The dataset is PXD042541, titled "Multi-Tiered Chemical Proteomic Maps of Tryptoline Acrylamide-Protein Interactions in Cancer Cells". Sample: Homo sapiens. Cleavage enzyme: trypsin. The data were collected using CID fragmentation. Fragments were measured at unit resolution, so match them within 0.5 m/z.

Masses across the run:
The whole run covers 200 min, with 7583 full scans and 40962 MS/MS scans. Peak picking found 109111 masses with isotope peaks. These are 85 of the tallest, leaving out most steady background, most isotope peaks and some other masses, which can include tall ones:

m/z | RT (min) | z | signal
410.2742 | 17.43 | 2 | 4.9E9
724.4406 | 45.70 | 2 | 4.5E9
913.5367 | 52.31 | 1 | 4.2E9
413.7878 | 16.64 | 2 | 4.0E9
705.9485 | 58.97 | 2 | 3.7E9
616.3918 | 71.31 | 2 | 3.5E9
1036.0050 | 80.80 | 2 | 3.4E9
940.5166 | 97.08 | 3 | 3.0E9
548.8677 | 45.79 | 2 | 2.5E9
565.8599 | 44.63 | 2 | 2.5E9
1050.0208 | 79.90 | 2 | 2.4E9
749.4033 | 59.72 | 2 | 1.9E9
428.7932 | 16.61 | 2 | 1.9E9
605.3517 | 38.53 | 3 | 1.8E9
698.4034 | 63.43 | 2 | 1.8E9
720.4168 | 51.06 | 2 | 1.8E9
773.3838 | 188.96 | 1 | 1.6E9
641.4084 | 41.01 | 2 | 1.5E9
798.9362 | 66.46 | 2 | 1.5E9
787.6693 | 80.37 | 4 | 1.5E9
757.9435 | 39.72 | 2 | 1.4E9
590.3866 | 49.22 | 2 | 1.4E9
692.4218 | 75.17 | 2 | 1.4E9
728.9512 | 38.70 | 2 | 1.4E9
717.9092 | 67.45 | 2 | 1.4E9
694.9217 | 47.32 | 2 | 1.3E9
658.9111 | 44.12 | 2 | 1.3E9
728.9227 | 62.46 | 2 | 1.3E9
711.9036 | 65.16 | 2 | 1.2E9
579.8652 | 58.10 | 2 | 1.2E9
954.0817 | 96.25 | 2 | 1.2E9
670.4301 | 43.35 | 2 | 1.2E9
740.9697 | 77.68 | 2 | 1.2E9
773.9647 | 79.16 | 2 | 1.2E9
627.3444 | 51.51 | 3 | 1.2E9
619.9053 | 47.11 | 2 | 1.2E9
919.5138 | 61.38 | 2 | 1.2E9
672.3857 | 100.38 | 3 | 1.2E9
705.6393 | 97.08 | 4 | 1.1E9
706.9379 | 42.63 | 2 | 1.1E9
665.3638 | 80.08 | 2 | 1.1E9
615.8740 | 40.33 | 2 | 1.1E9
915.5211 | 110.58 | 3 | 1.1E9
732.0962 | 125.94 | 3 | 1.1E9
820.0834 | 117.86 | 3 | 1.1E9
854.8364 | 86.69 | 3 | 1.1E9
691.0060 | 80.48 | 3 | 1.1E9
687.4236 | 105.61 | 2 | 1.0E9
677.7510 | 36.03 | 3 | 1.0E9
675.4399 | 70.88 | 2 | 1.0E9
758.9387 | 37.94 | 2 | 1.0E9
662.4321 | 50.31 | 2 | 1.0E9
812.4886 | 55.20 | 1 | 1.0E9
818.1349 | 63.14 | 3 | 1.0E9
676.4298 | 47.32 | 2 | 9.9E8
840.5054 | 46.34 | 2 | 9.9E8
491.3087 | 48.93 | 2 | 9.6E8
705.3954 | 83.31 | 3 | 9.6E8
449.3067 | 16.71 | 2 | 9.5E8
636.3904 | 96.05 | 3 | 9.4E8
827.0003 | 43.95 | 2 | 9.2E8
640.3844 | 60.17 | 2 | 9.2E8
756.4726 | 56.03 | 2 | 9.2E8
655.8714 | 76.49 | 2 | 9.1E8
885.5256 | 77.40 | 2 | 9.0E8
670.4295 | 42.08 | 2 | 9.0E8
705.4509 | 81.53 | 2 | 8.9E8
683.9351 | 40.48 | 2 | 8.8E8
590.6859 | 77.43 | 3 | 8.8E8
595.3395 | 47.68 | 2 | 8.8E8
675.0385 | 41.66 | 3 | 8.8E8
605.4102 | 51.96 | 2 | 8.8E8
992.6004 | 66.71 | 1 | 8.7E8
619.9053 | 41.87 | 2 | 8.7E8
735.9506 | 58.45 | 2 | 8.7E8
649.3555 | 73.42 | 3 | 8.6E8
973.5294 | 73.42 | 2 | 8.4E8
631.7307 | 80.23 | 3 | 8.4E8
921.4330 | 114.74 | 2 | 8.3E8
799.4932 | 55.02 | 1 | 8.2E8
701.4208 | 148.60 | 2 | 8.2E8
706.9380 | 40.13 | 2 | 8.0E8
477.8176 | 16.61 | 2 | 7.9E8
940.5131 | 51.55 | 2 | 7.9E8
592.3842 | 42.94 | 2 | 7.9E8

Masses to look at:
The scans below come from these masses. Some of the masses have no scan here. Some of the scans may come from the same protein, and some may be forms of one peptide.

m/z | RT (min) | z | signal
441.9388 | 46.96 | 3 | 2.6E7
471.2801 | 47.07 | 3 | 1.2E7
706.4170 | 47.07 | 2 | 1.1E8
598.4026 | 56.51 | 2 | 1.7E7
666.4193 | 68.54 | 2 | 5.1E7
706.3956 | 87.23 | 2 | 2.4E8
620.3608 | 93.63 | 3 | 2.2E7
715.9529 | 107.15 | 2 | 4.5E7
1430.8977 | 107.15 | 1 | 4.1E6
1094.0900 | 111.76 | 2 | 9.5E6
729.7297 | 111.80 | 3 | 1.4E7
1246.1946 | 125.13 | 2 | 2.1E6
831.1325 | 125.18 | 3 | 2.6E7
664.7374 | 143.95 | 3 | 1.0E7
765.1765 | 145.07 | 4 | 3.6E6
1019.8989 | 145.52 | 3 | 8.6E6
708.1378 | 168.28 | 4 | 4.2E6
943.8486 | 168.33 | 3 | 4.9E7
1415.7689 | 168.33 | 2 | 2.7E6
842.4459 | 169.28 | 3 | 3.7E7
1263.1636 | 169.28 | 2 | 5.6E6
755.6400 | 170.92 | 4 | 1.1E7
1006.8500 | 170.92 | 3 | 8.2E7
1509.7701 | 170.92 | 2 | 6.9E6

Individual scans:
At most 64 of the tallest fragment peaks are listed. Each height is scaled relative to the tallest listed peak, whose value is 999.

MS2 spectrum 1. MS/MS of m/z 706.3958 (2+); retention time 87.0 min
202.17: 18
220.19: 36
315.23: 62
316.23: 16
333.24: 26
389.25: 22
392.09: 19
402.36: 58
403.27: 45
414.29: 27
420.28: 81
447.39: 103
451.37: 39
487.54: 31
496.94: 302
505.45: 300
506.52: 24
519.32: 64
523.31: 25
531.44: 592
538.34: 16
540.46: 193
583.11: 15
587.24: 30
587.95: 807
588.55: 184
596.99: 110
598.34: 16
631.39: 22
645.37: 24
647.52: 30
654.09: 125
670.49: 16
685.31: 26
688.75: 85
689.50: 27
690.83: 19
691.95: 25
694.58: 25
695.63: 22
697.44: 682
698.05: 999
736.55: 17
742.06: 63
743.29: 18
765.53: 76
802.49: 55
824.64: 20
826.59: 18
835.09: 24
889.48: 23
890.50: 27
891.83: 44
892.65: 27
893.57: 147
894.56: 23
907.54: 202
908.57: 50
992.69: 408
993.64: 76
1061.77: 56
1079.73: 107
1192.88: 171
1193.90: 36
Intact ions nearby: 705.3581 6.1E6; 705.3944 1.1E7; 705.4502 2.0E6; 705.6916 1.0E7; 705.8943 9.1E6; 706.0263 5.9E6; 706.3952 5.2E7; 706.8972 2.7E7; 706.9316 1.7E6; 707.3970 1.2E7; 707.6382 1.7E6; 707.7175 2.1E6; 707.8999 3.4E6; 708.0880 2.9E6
Best match: unidentified

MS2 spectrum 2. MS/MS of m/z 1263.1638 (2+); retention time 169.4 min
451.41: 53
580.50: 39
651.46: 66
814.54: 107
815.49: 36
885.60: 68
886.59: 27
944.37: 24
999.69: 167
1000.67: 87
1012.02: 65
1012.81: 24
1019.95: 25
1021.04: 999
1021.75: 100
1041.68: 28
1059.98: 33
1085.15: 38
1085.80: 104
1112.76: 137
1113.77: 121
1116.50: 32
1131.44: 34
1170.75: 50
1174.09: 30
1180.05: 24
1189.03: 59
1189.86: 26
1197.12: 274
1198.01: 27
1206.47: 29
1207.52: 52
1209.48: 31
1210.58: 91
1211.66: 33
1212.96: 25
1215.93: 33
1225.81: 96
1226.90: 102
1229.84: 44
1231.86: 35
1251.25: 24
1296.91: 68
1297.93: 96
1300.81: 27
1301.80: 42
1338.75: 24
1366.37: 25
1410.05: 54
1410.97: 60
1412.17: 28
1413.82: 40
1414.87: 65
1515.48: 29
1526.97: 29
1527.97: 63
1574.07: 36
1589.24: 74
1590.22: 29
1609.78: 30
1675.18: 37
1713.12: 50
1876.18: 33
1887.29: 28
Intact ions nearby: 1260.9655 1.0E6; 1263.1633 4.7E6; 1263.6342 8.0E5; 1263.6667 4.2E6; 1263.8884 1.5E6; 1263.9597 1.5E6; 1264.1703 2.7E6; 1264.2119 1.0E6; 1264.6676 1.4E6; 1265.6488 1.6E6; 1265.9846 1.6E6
Best match: DAGIEPGPDTYLALLNAYAEK[TMTpro] (99%)
Source protein: Leucine-rich PPR motif-containing protein, mitochondrial (LRPPRC, P42704)
Fragment ions: y1 at 451.41; y2 at 580.50; y3 at 651.46; y4 at 814.54; y4 isotope at 815.49; y5 at 885.60; y5 isotope at 886.59; y6 at 999.69; y6 isotope at 1000.67; y16++ at 1021.04; y17++ at 1085.15; y7 at 1112.76; y7 isotope at 1113.77; b11 at 1116.50; y8 at 1225.81; y9 at 1296.91; b13 at 1300.81; y10 at 1410.05; b14 at 1413.82; b15 at 1526.97

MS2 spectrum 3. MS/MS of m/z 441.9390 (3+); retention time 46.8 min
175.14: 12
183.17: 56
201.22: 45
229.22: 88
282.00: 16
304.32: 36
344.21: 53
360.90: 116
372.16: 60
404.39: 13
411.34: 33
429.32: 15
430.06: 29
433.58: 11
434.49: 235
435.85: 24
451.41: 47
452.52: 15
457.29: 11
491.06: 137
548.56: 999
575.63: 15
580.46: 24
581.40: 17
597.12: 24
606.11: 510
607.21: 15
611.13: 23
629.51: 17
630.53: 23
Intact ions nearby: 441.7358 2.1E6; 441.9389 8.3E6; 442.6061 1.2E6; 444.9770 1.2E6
Best match: LDDLFLK[TMTpro]R (99%)
Source protein: Leucine-rich PPR motif-containing protein, mitochondrial (LRPPRC, P42704)
Fragment ions: a2 at 201.22; b4++ or b2 at 229.22; y2++ at 304.32; b3 at 344.21; y3++ at 360.90; y4++ at 434.49; y5++ at 491.06; y6++ at 548.56; y7++ at 606.11

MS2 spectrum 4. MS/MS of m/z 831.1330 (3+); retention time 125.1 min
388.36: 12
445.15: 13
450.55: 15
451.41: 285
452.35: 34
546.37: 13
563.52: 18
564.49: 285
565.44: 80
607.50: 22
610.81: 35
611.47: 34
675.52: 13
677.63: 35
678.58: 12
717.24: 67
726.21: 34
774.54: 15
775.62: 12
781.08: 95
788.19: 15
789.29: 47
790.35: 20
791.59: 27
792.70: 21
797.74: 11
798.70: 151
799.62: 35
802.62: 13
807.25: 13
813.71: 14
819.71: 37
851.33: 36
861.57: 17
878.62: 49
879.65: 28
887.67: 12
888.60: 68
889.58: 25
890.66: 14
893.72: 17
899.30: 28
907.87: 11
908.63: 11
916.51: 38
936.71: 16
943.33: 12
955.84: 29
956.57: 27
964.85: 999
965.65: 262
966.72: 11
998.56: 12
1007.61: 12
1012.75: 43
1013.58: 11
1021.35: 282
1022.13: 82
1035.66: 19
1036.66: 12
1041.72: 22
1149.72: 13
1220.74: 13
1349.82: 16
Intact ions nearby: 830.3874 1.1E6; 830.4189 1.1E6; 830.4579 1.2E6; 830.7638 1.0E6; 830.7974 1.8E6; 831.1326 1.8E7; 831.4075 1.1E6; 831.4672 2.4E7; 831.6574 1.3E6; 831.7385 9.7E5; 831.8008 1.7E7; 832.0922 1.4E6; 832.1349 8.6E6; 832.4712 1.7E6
Best match: [TMTpro]-EQNIVFNAETYSNLIK[TMTpro] (99%)
Source protein: Leucine-rich PPR motif-containing protein, mitochondrial (LRPPRC, P42704)
Fragment ions: y1 at 451.41; y1 isotope at 452.35; y2 at 564.49; y2 isotope at 565.44; b8++ at 610.81; y3 at 677.63; y3 isotope at 678.58; b10++ at 726.21; y4 at 791.59; b11-H2O++ at 798.70; y5 at 878.62; y5 isotope at 879.65; b5 at 888.60; b5 isotope at 889.58; b14++ at 964.85; b15++ at 1021.35; y6 at 1041.72; b8 at 1220.74; b9 at 1349.82

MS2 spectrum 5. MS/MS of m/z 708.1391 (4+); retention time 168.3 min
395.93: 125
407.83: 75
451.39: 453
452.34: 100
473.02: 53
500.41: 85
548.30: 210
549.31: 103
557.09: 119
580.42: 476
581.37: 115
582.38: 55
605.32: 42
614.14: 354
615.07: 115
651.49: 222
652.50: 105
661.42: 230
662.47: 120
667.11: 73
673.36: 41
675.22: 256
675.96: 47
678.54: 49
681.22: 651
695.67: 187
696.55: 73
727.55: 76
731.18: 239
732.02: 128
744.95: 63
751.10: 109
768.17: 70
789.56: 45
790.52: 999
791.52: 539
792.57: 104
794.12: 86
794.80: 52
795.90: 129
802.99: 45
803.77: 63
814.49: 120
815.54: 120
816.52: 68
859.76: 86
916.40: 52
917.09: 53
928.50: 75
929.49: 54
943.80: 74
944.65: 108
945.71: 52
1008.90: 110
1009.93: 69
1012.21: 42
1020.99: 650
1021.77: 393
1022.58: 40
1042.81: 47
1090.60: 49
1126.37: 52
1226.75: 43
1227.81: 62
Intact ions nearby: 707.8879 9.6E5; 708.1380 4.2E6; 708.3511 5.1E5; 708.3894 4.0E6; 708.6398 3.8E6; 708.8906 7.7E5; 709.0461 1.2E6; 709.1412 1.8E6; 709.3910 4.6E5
Against scan 2, this peptide measures about 304.21 Da heavier. The peaks in common include scan 2's y1, y2, y3, y4 and y16++.
Best match: [TMTpro]-DAGIEPGPDTYLALLNAYAEK[TMTpro] (99%)
Source protein: Leucine-rich PPR motif-containing protein, mitochondrial (LRPPRC, P42704)
Fragment ions: b5++ at 395.93; y4++ at 407.83; y1 at 451.39; y1 isotope at 452.34; y6++ at 500.41; b3 at 548.30; b3 isotope at 549.31; y7++ at 557.09; y2 at 580.42; y2 isotope at 581.37; y3 at 651.49; y3 isotope at 652.50; b4 at 661.42; b4 isotope at 662.47; b5 at 790.52; b5 isotope at 791.52; b13-H2O++ at 794.12; b13++ at 802.99; y4 at 814.49; b14++ at 859.76; y14++ at 943.80; b7 at 944.65; b7 isotope at 945.71; b17++ at 1008.90; y16++ at 1020.99

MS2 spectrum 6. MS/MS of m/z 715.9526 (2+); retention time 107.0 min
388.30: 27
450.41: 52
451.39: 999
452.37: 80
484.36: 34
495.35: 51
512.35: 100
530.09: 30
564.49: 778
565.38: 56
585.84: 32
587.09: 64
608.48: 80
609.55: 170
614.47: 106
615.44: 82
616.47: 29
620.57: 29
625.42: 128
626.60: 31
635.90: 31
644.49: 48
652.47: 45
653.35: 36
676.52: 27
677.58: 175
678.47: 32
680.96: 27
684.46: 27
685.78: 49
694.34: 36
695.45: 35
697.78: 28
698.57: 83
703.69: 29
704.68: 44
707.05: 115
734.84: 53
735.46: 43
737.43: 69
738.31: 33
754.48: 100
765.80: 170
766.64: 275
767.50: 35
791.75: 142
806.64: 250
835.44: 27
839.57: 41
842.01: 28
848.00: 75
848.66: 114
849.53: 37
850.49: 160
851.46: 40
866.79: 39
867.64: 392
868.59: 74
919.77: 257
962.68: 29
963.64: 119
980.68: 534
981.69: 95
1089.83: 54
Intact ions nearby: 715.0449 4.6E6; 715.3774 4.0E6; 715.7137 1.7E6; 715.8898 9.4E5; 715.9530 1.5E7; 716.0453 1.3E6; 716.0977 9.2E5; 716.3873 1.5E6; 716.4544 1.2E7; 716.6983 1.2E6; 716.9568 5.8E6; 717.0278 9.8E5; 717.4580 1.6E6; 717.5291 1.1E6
Best match: NVQGIIEILK[TMTpro] (99%)
Source protein: Leucine-rich PPR motif-containing protein, mitochondrial (LRPPRC, P42704)
Fragment ions: y1 at 451.39; y1 isotope at 452.37; a5 at 484.36; b5-NH3 at 495.35; b5 at 512.35; y2 at 564.49; y2 isotope at 565.38; b6-NH3 at 608.48; y8++ at 609.55; b6 at 625.42; b6 isotope at 626.60; y3 at 677.58; y3 isotope at 678.47; prec-H2O++ at 707.05; b7-NH3 at 737.43; b7-NH3 isotope at 738.31; b7 at 754.48; y4 at 806.64; a8 at 839.57; b8-NH3 at 850.49; b8-NH3 isotope at 851.46; b8 at 867.64; b8 isotope at 868.59; y5 at 919.77; b9-H2O at 962.68; b9-NH3 at 963.64; b9 at 980.68; b9 isotope at 981.69; y7 at 1089.83

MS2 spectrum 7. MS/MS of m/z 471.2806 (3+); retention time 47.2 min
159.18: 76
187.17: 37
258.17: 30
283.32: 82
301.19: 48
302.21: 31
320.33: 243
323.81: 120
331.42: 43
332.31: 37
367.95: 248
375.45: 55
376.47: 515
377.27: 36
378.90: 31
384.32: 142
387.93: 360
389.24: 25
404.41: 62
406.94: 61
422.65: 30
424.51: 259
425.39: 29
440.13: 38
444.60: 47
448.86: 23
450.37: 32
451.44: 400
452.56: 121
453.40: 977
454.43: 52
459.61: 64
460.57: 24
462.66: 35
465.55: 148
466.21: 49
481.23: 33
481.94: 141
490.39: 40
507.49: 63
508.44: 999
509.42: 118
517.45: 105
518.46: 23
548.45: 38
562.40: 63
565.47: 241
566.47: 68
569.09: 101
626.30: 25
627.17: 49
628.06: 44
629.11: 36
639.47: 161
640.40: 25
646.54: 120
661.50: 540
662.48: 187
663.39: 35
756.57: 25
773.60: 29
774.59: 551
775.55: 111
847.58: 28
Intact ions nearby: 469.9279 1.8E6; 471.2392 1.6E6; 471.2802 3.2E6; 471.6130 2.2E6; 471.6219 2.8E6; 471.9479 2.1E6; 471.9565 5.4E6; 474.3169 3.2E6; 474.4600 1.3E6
Best match: [TMTpro]-ADAVWNK[TMTpro] (95%)
Source protein: Leucine-rich PPR motif-containing protein, mitochondrial (LRPPRC, P42704)
Fragment ions: imm. W at 159.18; y2++ at 283.32; b1 or y3++ at 376.47; b5++ at 424.51; y1 at 451.44; y1 isotope at 452.56; prec-H2O+++ at 465.55; y2-NH3 at 548.45; b3 at 562.40; y2 at 565.47; y2 isotope at 566.47; b4 at 661.50; b4 isotope at 662.48; b5 at 847.58

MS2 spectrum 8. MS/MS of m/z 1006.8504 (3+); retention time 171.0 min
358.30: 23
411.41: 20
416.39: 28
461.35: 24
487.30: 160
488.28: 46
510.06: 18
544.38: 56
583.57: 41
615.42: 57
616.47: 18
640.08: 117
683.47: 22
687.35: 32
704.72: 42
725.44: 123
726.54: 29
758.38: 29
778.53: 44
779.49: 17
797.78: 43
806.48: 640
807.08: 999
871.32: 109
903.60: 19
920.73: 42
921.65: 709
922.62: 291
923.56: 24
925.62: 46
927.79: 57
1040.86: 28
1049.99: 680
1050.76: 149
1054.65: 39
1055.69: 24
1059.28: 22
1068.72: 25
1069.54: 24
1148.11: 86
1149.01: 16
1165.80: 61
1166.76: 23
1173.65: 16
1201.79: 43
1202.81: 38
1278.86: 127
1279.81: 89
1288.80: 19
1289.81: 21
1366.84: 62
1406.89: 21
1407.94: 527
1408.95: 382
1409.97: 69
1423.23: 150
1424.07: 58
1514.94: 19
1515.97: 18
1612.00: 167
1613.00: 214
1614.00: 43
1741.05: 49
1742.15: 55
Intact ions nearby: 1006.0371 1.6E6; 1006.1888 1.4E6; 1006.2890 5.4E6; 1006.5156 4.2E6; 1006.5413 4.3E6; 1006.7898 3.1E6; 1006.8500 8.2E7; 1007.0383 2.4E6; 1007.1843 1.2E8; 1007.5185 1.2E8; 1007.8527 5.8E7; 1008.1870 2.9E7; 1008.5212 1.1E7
Best match: [TMTpro]-YAGEPVPFIEPPESFEFYAQQLR (99%)
Source protein: Leucine-rich PPR motif-containing protein, mitochondrial (LRPPRC, P42704)
Fragment ions: y3 at 416.39; y4 at 544.38; y5 at 615.42; y5 isotope at 616.47; b9++ at 640.08; b4 at 725.44; b4 isotope at 726.54; y6 at 778.53; y6 isotope at 779.49; y13++ at 806.48; y14++ at 871.32; b6 at 921.65; b6 isotope at 922.62; y7 at 925.62; y15++ at 927.79; y17++ at 1049.99; y8 at 1054.65; y8 isotope at 1055.69; b8 at 1165.80; b8 isotope at 1166.76; y9 at 1201.79; b9 at 1278.86; b9 isotope at 1279.81; y10 at 1288.80; b10 at 1407.94; b10 isotope at 1408.95; y12 at 1514.94; y12 isotope at 1515.97; y13 at 1612.00; y14 at 1741.05; y14 isotope at 1742.15

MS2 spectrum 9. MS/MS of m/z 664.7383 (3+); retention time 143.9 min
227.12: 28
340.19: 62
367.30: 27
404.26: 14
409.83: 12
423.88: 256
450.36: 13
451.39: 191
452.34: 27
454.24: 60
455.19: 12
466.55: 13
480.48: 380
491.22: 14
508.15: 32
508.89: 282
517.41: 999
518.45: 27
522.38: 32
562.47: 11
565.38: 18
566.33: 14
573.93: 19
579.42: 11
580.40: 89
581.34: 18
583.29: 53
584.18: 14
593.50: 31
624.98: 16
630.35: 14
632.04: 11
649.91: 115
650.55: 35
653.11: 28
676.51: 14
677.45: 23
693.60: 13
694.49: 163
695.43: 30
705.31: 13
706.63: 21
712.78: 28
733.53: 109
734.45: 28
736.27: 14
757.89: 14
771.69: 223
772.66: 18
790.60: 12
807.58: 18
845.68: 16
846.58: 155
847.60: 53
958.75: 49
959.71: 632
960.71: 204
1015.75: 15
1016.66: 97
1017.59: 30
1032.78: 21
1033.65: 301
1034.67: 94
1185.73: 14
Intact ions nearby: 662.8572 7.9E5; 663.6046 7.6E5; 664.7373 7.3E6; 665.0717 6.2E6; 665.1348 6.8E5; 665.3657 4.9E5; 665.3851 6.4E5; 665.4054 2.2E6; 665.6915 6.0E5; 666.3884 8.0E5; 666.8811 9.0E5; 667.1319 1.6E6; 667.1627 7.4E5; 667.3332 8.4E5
Best match: [TMTpro]-SVLELIPELNEK[TMTpro] (99%)
Source protein: Leucine-rich PPR motif-containing protein, mitochondrial (LRPPRC, P42704)
Fragment ions: b4++ at 367.30; b5++ at 423.88; y1 at 451.39; y1 isotope at 452.34; b6++ at 480.48; y6++ at 517.41; y2 at 580.40; y2 isotope at 581.34; b8++ at 593.50; b9++ at 649.91; y3-NH3 at 677.45; y3 at 694.49; y3 isotope at 695.43; b4 at 733.53; b4 isotope at 734.45; b11++ at 771.69; b5 at 846.58; b5 isotope at 847.60; b6 at 959.71; b6 isotope at 960.71; y6-NH3 at 1016.66; y6-NH3 isotope at 1017.59; y6 at 1033.65; y6 isotope at 1034.67; b8 at 1185.73

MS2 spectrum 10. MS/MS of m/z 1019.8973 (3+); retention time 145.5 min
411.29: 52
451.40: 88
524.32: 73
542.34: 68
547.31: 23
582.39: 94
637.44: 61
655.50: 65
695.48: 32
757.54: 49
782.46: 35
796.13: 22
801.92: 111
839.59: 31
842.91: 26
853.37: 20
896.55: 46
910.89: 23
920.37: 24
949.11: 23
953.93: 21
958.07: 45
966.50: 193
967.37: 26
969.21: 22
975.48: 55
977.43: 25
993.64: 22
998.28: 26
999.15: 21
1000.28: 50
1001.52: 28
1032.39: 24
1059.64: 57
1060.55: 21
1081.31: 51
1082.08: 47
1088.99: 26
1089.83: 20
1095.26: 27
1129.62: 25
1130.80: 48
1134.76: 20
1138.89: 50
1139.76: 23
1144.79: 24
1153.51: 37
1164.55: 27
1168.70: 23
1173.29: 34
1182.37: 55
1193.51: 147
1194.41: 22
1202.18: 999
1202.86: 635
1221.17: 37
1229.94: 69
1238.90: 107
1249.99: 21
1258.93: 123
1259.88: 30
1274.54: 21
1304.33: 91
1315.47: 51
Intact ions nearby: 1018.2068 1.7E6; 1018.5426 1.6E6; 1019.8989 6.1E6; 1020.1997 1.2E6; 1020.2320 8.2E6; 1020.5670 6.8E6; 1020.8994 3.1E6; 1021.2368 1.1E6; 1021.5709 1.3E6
Relative to scan 9, this peptide measures about 1065.48 Da heavier. Recurring here: that scan's y1. Moved by the same mass, divided by the ion's charge: that scan's b9++ to 1182.37 (b18++ here), b11++ to 1304.33 (b20++ here).
Best match: SVLELIPELNEK[TMTpro]EEAYNSLMK[TMTpro] (99%)
Source protein: Leucine-rich PPR motif-containing protein, mitochondrial (LRPPRC, P42704)
Fragment ions: b4-H2O at 411.29; y1 at 451.40; b5 at 542.34; y2 at 582.39; b6-H2O at 637.44; b6 at 655.50; y3 at 695.48; y4 at 782.46; y15+++ at 801.92; y5 at 896.55; y11-H2O++ or a9 at 966.50; b15++ at 1000.28; y6 at 1059.64; y6 isotope at 1060.55; b18++ at 1182.37; y15-H2O++ or y15-NH3++ at 1193.51; y15++ at 1202.18; b19++ at 1238.90; y16++ at 1258.93; b20++ at 1304.33; y17++ at 1315.47

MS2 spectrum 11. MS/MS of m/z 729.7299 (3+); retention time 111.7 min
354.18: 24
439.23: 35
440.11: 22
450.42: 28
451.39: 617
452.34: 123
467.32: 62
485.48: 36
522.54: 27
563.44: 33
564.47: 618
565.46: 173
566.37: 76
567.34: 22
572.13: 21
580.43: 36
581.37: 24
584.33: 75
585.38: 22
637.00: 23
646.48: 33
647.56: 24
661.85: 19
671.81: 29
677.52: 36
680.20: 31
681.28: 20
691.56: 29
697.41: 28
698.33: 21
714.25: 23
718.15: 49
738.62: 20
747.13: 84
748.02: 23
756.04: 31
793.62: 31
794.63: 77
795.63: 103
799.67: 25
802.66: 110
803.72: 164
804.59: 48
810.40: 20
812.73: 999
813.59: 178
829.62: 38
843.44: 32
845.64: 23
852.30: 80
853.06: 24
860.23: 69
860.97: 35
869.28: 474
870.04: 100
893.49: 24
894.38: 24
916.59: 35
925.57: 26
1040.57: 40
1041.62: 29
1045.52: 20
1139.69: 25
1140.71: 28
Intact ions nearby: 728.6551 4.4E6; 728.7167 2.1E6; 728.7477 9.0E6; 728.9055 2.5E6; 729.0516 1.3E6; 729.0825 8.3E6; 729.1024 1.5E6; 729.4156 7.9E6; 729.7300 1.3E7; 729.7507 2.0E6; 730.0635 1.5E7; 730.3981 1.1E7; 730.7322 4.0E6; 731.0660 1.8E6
Relative to scan 4, the neutral mass is about 304.21 Da lighter. Shared peaks include that scan's y1, y2 and y3. Shifted by that mass, divided by the ion's charge: that scan's b5 to 584.33, b8 to 916.59, b9 to 1045.52, b14++ to 812.73, b15++ to 869.28.
Best match: EQNIVFNAETYSNLIK[TMTpro] (99%)
Source protein: Leucine-rich PPR motif-containing protein, mitochondrial (LRPPRC, P42704)
Fragment ions: b3-H2O at 354.18; y1 at 451.39; y1 isotope at 452.34; b4-H2O at 467.32; y2 at 564.47; y2 isotope at 565.46; b5 at 584.33; b5 isotope at 585.38; y3 at 677.52; b13-H2O++ at 747.13; y11++ at 802.66; b14-H2O++ at 803.72; b14++ at 812.73; y12++ at 852.30; b15++ at 869.28; b8 at 916.59; b9 at 1045.52

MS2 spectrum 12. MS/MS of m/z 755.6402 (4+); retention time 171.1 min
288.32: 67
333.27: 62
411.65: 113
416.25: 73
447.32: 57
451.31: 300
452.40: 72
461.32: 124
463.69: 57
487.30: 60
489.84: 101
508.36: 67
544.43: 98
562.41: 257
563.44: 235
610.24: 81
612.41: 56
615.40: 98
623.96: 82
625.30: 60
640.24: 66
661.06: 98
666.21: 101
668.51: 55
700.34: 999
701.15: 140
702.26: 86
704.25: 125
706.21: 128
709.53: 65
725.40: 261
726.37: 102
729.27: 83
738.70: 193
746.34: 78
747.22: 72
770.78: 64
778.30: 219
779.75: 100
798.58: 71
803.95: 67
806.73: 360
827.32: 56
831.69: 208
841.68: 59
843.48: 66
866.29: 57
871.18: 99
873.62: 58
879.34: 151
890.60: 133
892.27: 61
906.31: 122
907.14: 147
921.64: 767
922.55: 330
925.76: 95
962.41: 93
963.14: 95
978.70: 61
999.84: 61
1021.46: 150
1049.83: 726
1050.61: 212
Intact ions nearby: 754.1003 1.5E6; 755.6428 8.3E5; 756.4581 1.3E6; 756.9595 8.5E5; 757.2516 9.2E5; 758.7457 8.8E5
Best match: [TMTpro]-YAGEPVPFIEPPESFEFYAQQLR as its M+1 isotope (99%)
Source protein: Leucine-rich PPR motif-containing protein, mitochondrial (LRPPRC, P42704)
Fragment ions: y2 at 288.32; y3 at 416.25; y4 at 544.43; y5 at 615.40; y11-H2O++ at 700.34; y11++ at 709.53; b4 at 725.40; b4 isotope at 726.37; y6 at 778.30; y13++ at 806.73; y14++ at 871.18; b6 at 921.64; b6 isotope at 922.55; y7 at 925.76; y17++ at 1049.83

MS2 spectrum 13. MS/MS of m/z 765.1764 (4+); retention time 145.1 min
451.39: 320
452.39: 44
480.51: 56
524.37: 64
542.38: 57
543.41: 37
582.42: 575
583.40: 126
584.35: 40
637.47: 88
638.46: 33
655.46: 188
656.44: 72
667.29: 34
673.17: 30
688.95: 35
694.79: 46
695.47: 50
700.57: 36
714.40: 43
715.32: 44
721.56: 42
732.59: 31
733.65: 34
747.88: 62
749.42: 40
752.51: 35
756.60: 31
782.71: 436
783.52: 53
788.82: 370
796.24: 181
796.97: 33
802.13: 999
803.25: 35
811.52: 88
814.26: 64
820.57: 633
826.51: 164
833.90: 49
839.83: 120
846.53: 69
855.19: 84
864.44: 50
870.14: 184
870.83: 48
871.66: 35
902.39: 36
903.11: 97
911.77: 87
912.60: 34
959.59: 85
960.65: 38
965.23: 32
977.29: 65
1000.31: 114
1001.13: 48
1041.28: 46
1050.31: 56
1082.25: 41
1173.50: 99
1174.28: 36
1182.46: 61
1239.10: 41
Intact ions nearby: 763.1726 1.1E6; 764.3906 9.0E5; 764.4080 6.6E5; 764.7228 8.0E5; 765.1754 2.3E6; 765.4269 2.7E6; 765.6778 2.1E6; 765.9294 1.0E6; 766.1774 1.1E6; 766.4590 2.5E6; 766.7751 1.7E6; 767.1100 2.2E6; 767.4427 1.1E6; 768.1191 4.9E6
Same neutral mass as scan 10, at another charge and at about the same time. Shared peaks include that scan's b5, b6, b15++, y1, y2, y3, y4 and y15+++.
Best match: SVLELIPELNEK[TMTpro]EEAYNSLMK[TMTpro] (99%)
Source protein: Leucine-rich PPR motif-containing protein, mitochondrial (LRPPRC, P42704)
Fragment ions: y1 at 451.39; y1 isotope at 452.39; b5-H2O at 524.37; b5 at 542.38; y2 at 582.42; y2 isotope at 583.40; b6-H2O at 637.47; b6-H2O isotope at 638.46; b6 at 655.46; b6 isotope at 656.44; y3 at 695.47; b7 at 752.51; y4 at 782.71; y4 isotope at 783.52; y15+++ at 802.13; b12-H2O++ at 826.51; y16+++ at 839.83; b15++ at 1000.31

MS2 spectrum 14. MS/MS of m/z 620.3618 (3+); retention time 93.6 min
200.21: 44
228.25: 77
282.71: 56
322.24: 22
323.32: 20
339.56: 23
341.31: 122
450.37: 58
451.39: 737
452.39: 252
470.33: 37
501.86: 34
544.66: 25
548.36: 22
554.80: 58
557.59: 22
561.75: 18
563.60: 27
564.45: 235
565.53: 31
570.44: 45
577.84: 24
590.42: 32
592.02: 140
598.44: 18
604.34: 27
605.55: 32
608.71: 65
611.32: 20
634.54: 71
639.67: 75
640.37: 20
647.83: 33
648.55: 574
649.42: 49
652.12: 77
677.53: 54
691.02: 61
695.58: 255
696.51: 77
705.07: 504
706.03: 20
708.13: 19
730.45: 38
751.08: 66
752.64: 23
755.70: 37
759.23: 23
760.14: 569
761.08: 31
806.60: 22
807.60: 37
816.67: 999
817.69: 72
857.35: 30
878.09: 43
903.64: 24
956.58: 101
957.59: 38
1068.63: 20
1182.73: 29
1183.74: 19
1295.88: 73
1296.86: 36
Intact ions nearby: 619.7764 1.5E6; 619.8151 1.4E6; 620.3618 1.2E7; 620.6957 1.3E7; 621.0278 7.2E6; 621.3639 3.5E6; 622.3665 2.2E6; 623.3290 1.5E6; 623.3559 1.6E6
Best match: NLLESYHVPELIK[TMTpro] (99%)
Source protein: Leucine-rich PPR motif-containing protein, mitochondrial (LRPPRC, P42704)
Fragment ions: a2 at 200.21; b2 at 228.25; b3 at 341.31; y1 at 451.39; y1 isotope at 452.39; b4 at 470.33; y6++ at 501.86; y2 at 564.45; y2 isotope at 565.53; y7++ at 570.44; b10++ at 592.02; b11++ at 648.55; y8++ at 652.12; y3 at 677.53; y9++ at 695.58; b12++ at 705.07; y10++ at 760.14; y4 at 806.60; y11++ at 816.67; y5 at 903.64; b8 at 956.58; b8 isotope at 957.59; b10 at 1182.73; b10 isotope at 1183.74; b11 at 1295.88; b11 isotope at 1296.86

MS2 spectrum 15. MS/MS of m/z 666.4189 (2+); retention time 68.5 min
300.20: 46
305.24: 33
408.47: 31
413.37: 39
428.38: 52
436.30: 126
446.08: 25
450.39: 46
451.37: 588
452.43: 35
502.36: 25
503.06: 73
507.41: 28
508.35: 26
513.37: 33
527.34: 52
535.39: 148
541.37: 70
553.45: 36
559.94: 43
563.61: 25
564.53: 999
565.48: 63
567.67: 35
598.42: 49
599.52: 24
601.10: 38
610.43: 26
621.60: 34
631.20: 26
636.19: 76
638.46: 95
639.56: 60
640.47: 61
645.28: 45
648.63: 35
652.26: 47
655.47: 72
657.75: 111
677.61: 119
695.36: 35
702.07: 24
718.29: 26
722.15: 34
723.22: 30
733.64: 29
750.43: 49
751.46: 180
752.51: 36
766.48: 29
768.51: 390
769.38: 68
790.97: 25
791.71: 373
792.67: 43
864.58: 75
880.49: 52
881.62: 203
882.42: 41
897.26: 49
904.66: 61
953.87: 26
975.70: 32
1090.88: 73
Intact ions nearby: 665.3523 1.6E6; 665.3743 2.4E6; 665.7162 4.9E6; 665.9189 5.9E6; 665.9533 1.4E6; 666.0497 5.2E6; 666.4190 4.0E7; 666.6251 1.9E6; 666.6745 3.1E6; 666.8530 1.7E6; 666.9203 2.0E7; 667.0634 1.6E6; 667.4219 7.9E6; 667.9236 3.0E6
Best match: LQDAINILK[TMTpro] (99%)
Source protein: Leucine-rich PPR motif-containing protein, mitochondrial (LRPPRC, P42704)
Fragment ions: b4 at 428.38; y1 at 451.37; y1 isotope at 452.43; a5 at 513.37; b5 at 541.37; y2 at 564.53; y2 isotope at 565.48; b6-NH3 at 638.46; b6 at 655.47; prec-H2O++ at 657.75; y3 at 677.61; b7-H2O at 750.43; b7-NH3 at 751.46; b7-NH3 isotope at 752.51; b7 at 768.51; b7 isotope at 769.38; y4 at 791.71; y4 isotope at 792.67; b8-NH3 at 864.58; b8 at 881.62; y5 at 904.66; y6 at 975.70; y7 at 1090.88

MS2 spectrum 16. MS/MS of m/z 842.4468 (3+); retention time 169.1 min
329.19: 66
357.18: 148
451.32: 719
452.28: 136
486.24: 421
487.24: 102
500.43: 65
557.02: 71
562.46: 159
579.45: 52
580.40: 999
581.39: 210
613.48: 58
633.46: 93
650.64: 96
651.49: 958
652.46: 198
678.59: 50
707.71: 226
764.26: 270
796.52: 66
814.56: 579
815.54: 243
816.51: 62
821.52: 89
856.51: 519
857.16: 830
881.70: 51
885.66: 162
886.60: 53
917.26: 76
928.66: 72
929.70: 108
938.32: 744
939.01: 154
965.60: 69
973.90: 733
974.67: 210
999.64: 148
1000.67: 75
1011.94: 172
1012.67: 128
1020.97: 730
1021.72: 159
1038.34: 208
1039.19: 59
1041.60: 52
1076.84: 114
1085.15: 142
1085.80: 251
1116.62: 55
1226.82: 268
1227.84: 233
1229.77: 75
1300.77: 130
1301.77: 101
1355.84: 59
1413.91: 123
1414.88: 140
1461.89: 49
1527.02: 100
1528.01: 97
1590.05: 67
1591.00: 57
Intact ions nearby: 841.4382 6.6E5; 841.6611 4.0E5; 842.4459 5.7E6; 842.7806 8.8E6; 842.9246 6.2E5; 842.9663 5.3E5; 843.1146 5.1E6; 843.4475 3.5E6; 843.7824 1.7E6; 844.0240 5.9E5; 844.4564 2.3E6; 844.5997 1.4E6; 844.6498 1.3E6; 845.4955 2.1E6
The same neutral mass as scan 2, at another charge and at about the same time. Shared peaks include that scan's y1, y2, y3, y4, y5, y6, y16++ and y17++.
Best match: DAGIEPGPDTYLALLNAYAEK[TMTpro] (99%)
Source protein: Leucine-rich PPR motif-containing protein, mitochondrial (LRPPRC, P42704)
Fragment ions: a4 at 329.19; b4 at 357.18; y1 at 451.32; y1 isotope at 452.28; b5 at 486.24; b5 isotope at 487.24; y6++ at 500.43; y7++ at 557.02; y2-H2O at 562.46; y2 at 580.40; y2 isotope at 581.39; y8++ at 613.48; y3-H2O at 633.46; y3 at 651.49; y3 isotope at 652.46; b14++ at 707.71; b15++ at 764.26; y4-H2O at 796.52; y4 at 814.56; y4 isotope at 815.54; b17++ at 856.51; y5 at 885.66; y5 isotope at 886.60; b18++ at 938.32; b19++ at 973.90; y6 at 999.64; y6 isotope at 1000.67; y16++ at 1020.97; b20++ at 1038.34; y17++ at 1085.15; b11 at 1116.62; b12 at 1229.77; b13 at 1300.77; b13 isotope at 1301.77

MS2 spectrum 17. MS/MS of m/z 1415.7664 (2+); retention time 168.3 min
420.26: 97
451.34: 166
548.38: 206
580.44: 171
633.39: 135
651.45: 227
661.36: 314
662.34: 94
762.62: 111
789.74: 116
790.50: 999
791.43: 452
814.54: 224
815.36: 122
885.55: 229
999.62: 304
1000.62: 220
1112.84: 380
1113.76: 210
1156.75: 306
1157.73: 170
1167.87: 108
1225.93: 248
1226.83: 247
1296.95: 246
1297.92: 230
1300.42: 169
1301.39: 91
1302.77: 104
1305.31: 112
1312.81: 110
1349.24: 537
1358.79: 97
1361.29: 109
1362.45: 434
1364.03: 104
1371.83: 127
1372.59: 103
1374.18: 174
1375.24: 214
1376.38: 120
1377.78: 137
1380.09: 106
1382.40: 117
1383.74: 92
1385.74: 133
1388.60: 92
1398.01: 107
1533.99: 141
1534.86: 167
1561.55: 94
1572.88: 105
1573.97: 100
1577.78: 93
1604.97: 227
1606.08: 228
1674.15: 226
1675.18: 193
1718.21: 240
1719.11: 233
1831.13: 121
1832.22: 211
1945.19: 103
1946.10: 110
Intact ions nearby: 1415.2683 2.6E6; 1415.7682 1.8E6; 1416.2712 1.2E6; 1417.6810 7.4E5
Best match: [TMTpro]-DAGIEPGPDTYLALLNAYAEK[TMTpro] as its M+1 isotope (45%) / [TMTpro]-DAGIEPGPDTYLALLN[Deamidated]AYAEK[TMTpro] (35%) / another sequence or form (20%)
Source protein: Leucine-rich PPR motif-containing protein, mitochondrial (LRPPRC, P42704), if the peptide is right
Fragment ions under the best match: b1 at 420.26; y1 at 451.34; b3 at 548.38; y2 at 580.44; a4 or y3-H2O at 633.39; y3 at 651.45; b4 at 661.36; b4 isotope at 662.34; a5 at 762.62; b5 at 790.50; b5 isotope at 791.43; y4 at 814.54; y4 isotope at 815.36; y5 at 885.55; y6 at 999.62; y6 isotope at 1000.62; y7 at 1112.84; y7 isotope at 1113.76; b9 at 1156.75; b9 isotope at 1157.73; y8 at 1225.93; y9 at 1296.95; y9 isotope at 1297.92; b12 at 1533.99; b12 isotope at 1534.86; y11 at 1572.88; y11 isotope at 1573.97; b13 at 1604.97; b13 isotope at 1606.08; y12 at 1674.15; y12 isotope at 1675.18; b15 at 1831.13; b16 at 1945.19; b16 isotope at 1946.10

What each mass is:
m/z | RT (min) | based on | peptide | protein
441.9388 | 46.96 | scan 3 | LDDLFLK[TMTpro]R | LRPPRC
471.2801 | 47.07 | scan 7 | [TMTpro]-ADAVWNK[TMTpro] | LRPPRC
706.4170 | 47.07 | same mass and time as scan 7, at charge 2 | [TMTpro]-ADAVWNK[TMTpro] | LRPPRC
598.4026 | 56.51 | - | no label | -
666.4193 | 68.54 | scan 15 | LQDAINILK[TMTpro] | LRPPRC
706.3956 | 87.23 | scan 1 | no label | -
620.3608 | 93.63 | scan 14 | NLLESYHVPELIK[TMTpro] | LRPPRC
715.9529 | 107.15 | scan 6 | NVQGIIEILK[TMTpro] | LRPPRC
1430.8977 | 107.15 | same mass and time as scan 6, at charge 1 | NVQGIIEILK[TMTpro] | LRPPRC
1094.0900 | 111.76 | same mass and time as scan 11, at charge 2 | EQNIVFNAETYSNLIK[TMTpro] | LRPPRC
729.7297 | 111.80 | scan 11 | EQNIVFNAETYSNLIK[TMTpro] | LRPPRC
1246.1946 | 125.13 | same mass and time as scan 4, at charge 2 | [TMTpro]-EQNIVFNAETYSNLIK[TMTpro] | LRPPRC
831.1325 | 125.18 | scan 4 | [TMTpro]-EQNIVFNAETYSNLIK[TMTpro] | LRPPRC
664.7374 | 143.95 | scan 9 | [TMTpro]-SVLELIPELNEK[TMTpro] | LRPPRC
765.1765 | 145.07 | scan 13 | SVLELIPELNEK[TMTpro]EEAYNSLMK[TMTpro] | LRPPRC
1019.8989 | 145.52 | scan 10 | SVLELIPELNEK[TMTpro]EEAYNSLMK[TMTpro] | LRPPRC
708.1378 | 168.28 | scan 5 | [TMTpro]-DAGIEPGPDTYLALLNAYAEK[TMTpro] | LRPPRC
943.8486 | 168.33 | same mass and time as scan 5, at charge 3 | [TMTpro]-DAGIEPGPDTYLALLNAYAEK[TMTpro] | LRPPRC
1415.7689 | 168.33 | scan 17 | [TMTpro]-DAGIEPGPDTYLALLNAYAEK[TMTpro] as its M+1 isotope (only a guess) | LRPPRC, if the peptide is right
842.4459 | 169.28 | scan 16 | DAGIEPGPDTYLALLNAYAEK[TMTpro] | LRPPRC
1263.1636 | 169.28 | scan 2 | DAGIEPGPDTYLALLNAYAEK[TMTpro] | LRPPRC
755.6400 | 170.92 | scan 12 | [TMTpro]-YAGEPVPFIEPPESFEFYAQQLR as its M+1 isotope | LRPPRC
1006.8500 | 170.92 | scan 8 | [TMTpro]-YAGEPVPFIEPPESFEFYAQQLR | LRPPRC
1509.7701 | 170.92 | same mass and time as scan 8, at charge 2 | [TMTpro]-YAGEPVPFIEPPESFEFYAQQLR | LRPPRC

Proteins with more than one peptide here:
- Scans 2, 3, 4, 5, 6, 7, 8, 9, 10, 11, 12, 13, 14, 15 and 16: 10 peptides of Leucine-rich PPR motif-containing protein, mitochondrial (LRPPRC, P42704). These scans cover residues 260-280, 454-463, 628-640, 764-772, 974-980, 1060-1075, 1306-1326, 1351-1358 and 1365-1387 of its 1394 residues. Scan 17 may belong here too.